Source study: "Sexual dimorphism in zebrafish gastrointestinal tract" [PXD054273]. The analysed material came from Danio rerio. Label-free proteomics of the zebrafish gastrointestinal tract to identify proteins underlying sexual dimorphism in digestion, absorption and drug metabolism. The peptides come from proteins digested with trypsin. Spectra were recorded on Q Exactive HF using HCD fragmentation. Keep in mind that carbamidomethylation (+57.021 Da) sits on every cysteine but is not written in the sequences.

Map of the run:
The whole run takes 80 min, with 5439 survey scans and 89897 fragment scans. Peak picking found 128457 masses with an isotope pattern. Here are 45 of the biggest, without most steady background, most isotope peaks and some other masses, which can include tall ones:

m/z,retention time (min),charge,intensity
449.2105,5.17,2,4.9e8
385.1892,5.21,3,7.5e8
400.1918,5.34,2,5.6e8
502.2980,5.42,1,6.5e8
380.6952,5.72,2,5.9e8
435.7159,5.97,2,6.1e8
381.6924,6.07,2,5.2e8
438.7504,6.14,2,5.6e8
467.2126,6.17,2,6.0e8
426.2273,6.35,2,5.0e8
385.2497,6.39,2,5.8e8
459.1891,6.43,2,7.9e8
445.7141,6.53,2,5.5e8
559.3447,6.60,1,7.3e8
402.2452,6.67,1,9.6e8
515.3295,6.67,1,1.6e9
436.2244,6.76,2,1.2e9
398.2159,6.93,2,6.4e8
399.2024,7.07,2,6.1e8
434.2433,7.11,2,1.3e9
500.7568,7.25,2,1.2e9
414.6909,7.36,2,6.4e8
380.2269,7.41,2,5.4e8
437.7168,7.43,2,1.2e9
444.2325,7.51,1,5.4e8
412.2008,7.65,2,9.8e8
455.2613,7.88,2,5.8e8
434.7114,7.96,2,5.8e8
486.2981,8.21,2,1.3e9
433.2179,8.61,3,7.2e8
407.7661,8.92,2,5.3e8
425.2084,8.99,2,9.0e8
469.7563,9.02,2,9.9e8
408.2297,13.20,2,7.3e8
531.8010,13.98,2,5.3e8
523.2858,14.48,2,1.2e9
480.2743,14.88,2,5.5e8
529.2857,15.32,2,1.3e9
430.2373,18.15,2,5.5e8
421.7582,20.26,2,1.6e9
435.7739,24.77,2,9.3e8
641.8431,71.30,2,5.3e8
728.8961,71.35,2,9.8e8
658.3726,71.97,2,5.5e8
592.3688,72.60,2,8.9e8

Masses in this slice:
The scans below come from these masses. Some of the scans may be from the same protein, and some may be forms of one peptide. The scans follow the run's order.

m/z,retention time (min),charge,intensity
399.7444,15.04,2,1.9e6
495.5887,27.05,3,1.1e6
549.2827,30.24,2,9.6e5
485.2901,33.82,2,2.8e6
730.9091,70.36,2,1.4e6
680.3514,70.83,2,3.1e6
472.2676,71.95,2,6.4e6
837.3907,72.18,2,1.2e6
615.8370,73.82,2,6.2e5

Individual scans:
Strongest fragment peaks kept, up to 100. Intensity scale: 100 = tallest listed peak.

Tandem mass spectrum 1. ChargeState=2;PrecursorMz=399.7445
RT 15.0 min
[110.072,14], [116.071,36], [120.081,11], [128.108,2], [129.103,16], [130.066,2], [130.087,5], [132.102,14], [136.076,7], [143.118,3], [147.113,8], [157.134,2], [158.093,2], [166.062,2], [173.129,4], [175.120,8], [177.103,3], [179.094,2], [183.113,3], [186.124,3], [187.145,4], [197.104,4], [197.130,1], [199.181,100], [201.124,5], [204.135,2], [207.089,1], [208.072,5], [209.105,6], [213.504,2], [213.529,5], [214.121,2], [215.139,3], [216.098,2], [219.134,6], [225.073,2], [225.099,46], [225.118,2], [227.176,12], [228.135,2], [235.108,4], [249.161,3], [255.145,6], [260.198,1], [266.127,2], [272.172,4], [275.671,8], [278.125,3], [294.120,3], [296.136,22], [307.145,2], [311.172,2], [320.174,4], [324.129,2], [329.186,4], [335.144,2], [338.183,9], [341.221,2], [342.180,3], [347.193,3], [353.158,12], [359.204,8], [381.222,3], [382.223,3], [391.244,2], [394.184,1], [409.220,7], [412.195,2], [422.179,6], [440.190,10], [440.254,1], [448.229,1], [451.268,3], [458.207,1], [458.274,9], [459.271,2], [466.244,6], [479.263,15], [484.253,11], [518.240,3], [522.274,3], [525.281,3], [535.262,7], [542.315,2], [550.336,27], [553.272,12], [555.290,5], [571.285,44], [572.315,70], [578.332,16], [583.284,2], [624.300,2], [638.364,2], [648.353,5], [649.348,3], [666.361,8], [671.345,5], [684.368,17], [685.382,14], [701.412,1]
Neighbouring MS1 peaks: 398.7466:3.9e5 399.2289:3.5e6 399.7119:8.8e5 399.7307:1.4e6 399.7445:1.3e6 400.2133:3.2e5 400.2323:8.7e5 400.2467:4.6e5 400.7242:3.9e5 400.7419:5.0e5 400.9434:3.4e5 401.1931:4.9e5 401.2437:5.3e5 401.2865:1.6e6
Peptide: LINVSPR (98%)
Explained peaks: 199.18: a2; 572.32: y5; 227.18: b2; 458.27: y4; 359.20: y3; 175.12: y1; 255.15: y2-NH3; 555.29: y5-NH3; 272.17: y2; 342.18: y3-NH3; 341.22: b3; 158.09: y1-NH3

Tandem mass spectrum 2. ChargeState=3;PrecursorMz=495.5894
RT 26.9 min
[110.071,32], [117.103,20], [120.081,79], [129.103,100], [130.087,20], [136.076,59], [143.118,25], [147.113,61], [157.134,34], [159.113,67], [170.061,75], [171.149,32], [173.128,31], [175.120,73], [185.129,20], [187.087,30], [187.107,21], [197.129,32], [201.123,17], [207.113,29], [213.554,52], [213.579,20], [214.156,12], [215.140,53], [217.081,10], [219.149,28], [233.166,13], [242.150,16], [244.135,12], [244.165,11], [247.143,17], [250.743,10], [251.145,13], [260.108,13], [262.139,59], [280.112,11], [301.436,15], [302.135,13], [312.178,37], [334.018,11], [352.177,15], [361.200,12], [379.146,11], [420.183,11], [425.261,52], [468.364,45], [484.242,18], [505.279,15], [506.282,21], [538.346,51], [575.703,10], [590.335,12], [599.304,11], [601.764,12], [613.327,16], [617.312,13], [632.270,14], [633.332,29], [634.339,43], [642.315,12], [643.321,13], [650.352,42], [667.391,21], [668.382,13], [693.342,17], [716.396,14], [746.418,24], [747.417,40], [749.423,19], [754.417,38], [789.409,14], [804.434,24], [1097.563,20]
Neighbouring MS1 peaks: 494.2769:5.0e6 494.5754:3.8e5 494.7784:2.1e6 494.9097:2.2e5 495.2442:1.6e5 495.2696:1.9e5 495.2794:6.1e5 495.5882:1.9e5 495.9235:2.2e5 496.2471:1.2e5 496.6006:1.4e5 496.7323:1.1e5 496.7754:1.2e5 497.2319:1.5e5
Peptide: VCKEDVSELIHR (99%)
Explained peaks: 175.12: y1; 425.26: y3; 538.35: y4; 650.35: y5-NH3; 754.42: y6; 312.18: y2; 110.07: Imm-H; 667.39: y5; 1097.56: y9; 693.34: y11++; 613.33: y10++; 632.27: b5; 260.11: b2; 302.14: internal DVS

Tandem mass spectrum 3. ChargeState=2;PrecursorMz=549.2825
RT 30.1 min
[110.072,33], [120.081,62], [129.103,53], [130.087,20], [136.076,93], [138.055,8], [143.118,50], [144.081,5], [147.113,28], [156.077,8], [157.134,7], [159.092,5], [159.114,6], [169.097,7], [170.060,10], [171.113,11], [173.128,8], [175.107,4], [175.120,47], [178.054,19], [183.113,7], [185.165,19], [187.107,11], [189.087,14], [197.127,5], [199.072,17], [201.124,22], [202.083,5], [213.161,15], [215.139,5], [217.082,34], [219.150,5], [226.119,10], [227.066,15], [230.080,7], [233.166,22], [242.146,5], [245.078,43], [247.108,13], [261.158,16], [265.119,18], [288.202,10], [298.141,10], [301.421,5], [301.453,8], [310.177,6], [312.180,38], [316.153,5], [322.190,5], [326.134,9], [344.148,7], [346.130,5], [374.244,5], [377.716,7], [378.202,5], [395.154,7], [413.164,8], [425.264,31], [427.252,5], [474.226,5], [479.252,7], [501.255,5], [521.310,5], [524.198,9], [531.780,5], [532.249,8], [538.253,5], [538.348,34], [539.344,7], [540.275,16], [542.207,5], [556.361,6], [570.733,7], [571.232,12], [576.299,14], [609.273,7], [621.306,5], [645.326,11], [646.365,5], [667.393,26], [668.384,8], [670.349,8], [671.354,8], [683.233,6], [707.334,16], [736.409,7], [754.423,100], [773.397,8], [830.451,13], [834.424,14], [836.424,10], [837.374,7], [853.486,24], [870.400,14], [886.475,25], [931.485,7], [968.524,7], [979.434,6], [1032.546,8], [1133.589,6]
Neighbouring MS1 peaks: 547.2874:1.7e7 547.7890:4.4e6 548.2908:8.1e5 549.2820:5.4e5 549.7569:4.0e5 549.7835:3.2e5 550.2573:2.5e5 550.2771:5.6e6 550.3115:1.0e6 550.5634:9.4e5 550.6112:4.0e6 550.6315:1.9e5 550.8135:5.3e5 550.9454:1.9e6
Compared with scan 2, this peptide measures about 387.20 Da lighter. The peaks in common include that scan's y1, y2, y3, y4, y5 and y6. Moved by the same mass: that scan's b5 to 245.08 (b2 here).
Peptide: EDVSELIHR (99%)
Explained peaks: 754.42: y6; 175.12: y1; 245.08: b2; 312.18: y2; 538.35: y4; 217.08: a2; 110.07: Imm-H; 425.26: y3; 667.39: y5; 853.49: y7; 540.28: precursor-H2O++; 227.07: b2-H2O; 326.13: b3-H2O; 413.16: b4-H2O; 344.15: b3; 377.72: y6++; 968.52: y8; 736.41: y6-H2O; 316.15: a3; 427.25: y7++; 542.21: b5-H2O

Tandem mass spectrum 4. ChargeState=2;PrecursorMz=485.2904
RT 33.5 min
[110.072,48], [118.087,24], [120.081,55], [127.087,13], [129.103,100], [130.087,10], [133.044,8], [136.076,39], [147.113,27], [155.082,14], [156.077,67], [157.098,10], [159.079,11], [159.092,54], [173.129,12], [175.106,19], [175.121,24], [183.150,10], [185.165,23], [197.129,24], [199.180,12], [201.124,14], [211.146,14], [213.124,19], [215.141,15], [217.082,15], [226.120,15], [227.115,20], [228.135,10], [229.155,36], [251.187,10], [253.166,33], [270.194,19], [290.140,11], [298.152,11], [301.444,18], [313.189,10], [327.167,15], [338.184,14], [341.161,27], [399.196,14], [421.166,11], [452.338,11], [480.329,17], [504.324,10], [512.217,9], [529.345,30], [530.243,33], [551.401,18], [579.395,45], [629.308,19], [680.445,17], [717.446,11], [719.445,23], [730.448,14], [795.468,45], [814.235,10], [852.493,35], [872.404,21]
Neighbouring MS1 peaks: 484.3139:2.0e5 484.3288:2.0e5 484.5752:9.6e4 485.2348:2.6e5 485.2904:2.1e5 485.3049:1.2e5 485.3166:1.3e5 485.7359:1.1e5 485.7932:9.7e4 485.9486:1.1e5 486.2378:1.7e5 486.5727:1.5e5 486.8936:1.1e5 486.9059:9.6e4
Peptide: LRPLVTDGV (99%)
Explained peaks: 579.40: b5; 795.47: b7; 852.49: b8; 253.17: b2-NH3; 118.09: y1; 270.19: b2; 175.11: y2; 551.40: a5; 680.45: b6; 480.33: b4; 290.14: y3; 452.34: a4; 157.10: y2-H2O

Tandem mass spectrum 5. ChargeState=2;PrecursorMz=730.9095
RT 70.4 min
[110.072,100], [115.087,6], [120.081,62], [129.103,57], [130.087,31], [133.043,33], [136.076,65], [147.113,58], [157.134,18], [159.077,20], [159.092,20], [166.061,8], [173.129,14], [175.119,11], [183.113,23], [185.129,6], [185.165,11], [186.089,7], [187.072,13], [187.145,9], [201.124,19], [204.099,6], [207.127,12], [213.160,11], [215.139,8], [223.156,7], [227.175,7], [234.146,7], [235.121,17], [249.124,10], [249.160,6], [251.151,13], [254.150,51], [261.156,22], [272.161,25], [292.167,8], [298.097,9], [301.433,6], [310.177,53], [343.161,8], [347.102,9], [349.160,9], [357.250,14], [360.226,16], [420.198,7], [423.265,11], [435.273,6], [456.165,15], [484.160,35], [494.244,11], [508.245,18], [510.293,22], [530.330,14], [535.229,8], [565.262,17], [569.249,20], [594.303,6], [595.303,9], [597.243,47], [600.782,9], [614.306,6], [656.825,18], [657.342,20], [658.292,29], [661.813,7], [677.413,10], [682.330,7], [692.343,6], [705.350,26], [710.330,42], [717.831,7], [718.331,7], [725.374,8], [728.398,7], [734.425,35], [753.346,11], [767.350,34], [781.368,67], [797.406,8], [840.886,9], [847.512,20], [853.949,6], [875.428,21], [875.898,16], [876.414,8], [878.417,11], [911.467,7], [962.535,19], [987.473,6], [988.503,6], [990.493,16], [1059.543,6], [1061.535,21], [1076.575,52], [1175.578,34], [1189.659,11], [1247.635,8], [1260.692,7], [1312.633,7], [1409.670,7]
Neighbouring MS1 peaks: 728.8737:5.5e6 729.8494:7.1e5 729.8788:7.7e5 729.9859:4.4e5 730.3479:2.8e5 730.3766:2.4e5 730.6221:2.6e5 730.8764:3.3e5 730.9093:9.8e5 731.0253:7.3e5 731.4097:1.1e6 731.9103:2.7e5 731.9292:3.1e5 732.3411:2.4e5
Peptide: LSAINDLGFGIVNK (99%)
Explained peaks: 120.08: Imm-F; 147.11: y1; 129.10: y1-H2O; 1076.58: y10; 254.15: b3-H2O; 734.43: y7; 130.09: y1-NH3; 272.16: b3; 183.11: b2-H2O; 261.16: y2; 847.51: y8; 201.12: b2; 962.54: y9; 360.23: y3; 530.33: y5; 173.13: a2; 1189.66: y11; 343.16: internal IND; 1260.69: y12; 988.50: b10; 1059.54: y10-NH3

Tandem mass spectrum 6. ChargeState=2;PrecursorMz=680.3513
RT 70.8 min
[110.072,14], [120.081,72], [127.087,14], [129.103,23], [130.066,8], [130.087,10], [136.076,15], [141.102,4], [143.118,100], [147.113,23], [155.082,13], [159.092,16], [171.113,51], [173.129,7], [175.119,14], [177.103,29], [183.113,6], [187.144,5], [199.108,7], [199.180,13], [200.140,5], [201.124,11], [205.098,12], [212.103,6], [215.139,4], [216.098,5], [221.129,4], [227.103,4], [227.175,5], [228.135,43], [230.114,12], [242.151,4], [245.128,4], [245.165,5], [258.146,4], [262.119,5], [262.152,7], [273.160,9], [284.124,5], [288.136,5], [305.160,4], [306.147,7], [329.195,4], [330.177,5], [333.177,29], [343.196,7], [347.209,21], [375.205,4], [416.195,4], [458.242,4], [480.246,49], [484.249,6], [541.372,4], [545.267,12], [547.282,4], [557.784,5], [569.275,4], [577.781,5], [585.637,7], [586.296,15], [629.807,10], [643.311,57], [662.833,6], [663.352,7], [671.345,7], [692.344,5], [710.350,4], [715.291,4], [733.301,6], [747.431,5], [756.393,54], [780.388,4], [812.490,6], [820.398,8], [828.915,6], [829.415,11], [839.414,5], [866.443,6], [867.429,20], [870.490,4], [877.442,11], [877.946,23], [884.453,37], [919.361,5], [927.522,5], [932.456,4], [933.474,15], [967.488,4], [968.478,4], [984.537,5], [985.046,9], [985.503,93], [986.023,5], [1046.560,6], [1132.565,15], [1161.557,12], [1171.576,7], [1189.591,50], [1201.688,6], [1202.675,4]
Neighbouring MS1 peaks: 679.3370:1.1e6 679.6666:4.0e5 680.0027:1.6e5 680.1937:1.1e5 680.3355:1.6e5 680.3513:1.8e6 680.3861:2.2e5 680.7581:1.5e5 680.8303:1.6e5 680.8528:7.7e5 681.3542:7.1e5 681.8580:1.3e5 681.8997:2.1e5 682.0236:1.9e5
Peptide: GLGFTQLYFGEK (99%)
Explained peaks: 143.12: a2; 985.50: y8; 120.08: Imm-F; 643.31: y5; 756.39: y6; 171.11: b2; 1189.59: y10; 480.25: y4; 228.14: b3; 884.45: y7; 177.10: internal GF-CO; 333.18: y3; 147.11: y1; 129.10: y1-H2O; 347.21: a4; 867.43: y7-NH3; 1132.57: y9; 586.30: b6-H2O; 136.08: Imm-Y; 205.10: internal GF; 230.11: internal TQ; 130.09: y1-NH3; 343.20: internal TQL; 306.15: internal GFT; 1171.58: y10-H2O; 671.35: precursor-H2O++; 212.10: internal TQ-H2O; 866.44: y7-H2O; 484.25: y8-H2O++; 200.14: a3; 557.78: y9-H2O++; 288.14: internal GFT-H2O; 968.48: y8-NH3; 967.49: y8-H2O; 375.21: b4; 258.15: y2-H2O; 242.15: internal QL; 458.24: b5-H2O

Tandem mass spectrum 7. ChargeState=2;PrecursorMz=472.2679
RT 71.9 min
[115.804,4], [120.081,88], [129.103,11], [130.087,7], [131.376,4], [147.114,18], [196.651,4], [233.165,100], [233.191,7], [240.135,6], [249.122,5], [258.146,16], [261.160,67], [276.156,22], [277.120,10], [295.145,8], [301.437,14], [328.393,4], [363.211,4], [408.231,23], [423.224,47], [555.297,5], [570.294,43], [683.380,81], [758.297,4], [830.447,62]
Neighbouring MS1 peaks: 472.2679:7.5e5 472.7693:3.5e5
Peptide: IFLFFEK (99%)
Explained peaks: 233.17: a2; 120.08: Imm-F; 683.38: y5; 261.16: b2; 830.45: y6; 423.22: y3; 570.29: y4; 408.23: internal FLF; 276.16: y2; 147.11: y1; 258.15: y2-H2O; 129.10: y1-H2O; 277.12: internal FE; 295.15: internal FF; 130.09: y1-NH3; 249.12: internal FE-CO; 555.30: internal FLFF

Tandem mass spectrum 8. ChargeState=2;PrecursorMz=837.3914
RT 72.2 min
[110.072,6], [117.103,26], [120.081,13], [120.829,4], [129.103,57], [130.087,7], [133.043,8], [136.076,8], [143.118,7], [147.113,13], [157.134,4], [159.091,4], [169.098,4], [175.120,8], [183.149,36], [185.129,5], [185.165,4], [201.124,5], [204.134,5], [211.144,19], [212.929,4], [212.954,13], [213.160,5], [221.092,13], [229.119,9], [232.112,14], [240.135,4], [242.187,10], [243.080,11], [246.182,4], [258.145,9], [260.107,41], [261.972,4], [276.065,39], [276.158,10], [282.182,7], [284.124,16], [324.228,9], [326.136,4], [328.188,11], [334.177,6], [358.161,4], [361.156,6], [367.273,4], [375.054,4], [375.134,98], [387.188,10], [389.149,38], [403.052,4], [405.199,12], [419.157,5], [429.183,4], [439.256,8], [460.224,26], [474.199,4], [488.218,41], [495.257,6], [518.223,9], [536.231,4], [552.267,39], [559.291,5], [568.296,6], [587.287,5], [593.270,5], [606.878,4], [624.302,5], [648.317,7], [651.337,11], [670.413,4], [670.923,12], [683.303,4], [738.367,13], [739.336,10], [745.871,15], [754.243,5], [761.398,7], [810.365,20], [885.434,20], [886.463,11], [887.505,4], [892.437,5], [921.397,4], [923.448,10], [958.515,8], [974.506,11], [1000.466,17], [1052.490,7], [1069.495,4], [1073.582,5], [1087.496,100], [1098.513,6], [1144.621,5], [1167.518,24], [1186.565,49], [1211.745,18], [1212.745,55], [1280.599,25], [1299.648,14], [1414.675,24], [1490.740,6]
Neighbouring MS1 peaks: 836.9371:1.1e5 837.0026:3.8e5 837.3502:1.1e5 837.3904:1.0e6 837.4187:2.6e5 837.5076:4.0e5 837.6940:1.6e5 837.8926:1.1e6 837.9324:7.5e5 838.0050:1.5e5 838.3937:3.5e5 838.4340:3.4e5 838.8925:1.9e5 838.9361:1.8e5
Peptide: VCDLVSDFSVFEEK (99%)
Explained peaks: 1087.50: y9; 375.13: b3; 129.10: y1-H2O; 1186.57: y10; 488.22: b4; 260.11: b2; 552.27: y4; 276.07: internal CD; 389.15: internal CDL; 460.22: a4; 1414.68: y12; 885.43: y7; 1000.47: y8; 232.11: a2; 1299.65: y11; 738.37: y6; 120.08: Imm-F; 147.11: y1; 405.20: y3; 651.34: y5; 328.19: internal DLV; 387.19: y3-H2O; 276.16: y2; 258.15: y2-H2O; 229.12: internal DL; 133.04: Imm-C(cam); 130.09: y1-NH3; 334.18: internal FSV; 201.12: internal DL-CO; 559.29: a5; 213.16: internal LV; 587.29: b5; 185.17: internal LV-CO

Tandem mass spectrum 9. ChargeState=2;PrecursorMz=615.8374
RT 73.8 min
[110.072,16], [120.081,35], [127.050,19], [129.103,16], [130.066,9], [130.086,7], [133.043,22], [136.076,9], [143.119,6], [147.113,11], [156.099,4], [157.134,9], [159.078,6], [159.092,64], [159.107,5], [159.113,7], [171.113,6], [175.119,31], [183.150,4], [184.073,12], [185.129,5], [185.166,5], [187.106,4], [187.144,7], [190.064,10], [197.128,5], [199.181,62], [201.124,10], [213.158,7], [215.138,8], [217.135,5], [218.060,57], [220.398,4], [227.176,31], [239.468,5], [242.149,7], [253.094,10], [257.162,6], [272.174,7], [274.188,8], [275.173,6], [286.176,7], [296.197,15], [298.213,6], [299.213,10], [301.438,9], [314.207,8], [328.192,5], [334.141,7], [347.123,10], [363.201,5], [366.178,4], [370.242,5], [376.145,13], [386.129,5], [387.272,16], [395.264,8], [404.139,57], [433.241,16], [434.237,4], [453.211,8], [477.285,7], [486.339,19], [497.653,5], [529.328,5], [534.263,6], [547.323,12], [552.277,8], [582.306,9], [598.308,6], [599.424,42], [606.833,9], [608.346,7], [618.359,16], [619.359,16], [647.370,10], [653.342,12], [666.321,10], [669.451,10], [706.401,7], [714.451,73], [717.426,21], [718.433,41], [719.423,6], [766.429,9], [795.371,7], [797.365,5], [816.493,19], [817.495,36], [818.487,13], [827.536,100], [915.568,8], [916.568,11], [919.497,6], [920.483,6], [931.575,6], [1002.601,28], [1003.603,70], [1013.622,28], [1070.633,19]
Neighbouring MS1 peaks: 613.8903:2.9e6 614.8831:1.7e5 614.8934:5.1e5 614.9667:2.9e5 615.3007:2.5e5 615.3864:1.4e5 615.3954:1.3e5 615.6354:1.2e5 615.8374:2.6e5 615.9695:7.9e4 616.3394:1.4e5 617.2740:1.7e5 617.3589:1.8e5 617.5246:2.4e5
Peptide: CGWLDLVLVR (99%)
Explained peaks: 827.54: y7; 714.45: y6; 159.09: Imm-W; 218.06: b2; 404.14: b3; 599.42: y5; 175.12: y1; 1013.62: y8; 133.04: a1; 486.34: y4; 1070.63: y9; 387.27: y3; 376.15: a3; 190.06: a2; 606.83: precursor-H2O++; 274.19: y2; 257.16: y2-NH3; 370.24: y3-NH3; 386.13: b3-H2O
Likely also present: LLSVVVAALTSR/2 at m/z 614.89, with 227.18: b2; 314.21: b3; 363.20: y3; 547.32: y5; 618.36: y6; 717.43: y7; 816.49: y8; 915.57: y9; 1002.60: y10

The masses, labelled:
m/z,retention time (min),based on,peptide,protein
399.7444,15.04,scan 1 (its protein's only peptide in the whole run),LINVSPR,mst1ra (rests on one peptide)
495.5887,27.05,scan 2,VCKEDVSELIHR,psmb8a
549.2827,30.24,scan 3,EDVSELIHR,psmb8a
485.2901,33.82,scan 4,LRPLVTDGV,adssl
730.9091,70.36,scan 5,LSAINDLGFGIVNK,fi17d03
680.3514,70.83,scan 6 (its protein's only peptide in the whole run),GLGFTQLYFGEK,fam241a (rests on one peptide)
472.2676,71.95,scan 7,IFLFFEK,fi17d03
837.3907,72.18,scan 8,VCDLVSDFSVFEEK,adssl
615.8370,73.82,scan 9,CGWLDLVLVR,adssl

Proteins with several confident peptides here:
- Scans 2 and 3: 2 peptides of Proteasome subunit beta (psmb8a, O57330). These scans cover residues 254-265 of its 271 residues.
- Scans 4, 8 and 9: 3 peptides of Adenylosuccinate synthetase (adssl, A0A8M1P7Y0). These scans cover residues 193-206, 239-247 and 350-359 of its 468 residues.
- Scans 5 and 7: 2 peptides of Uncharacterized protein isoform X1 (fi17d03, A0A8M2BG04). These scans cover residues 324-344 of its 524 residues.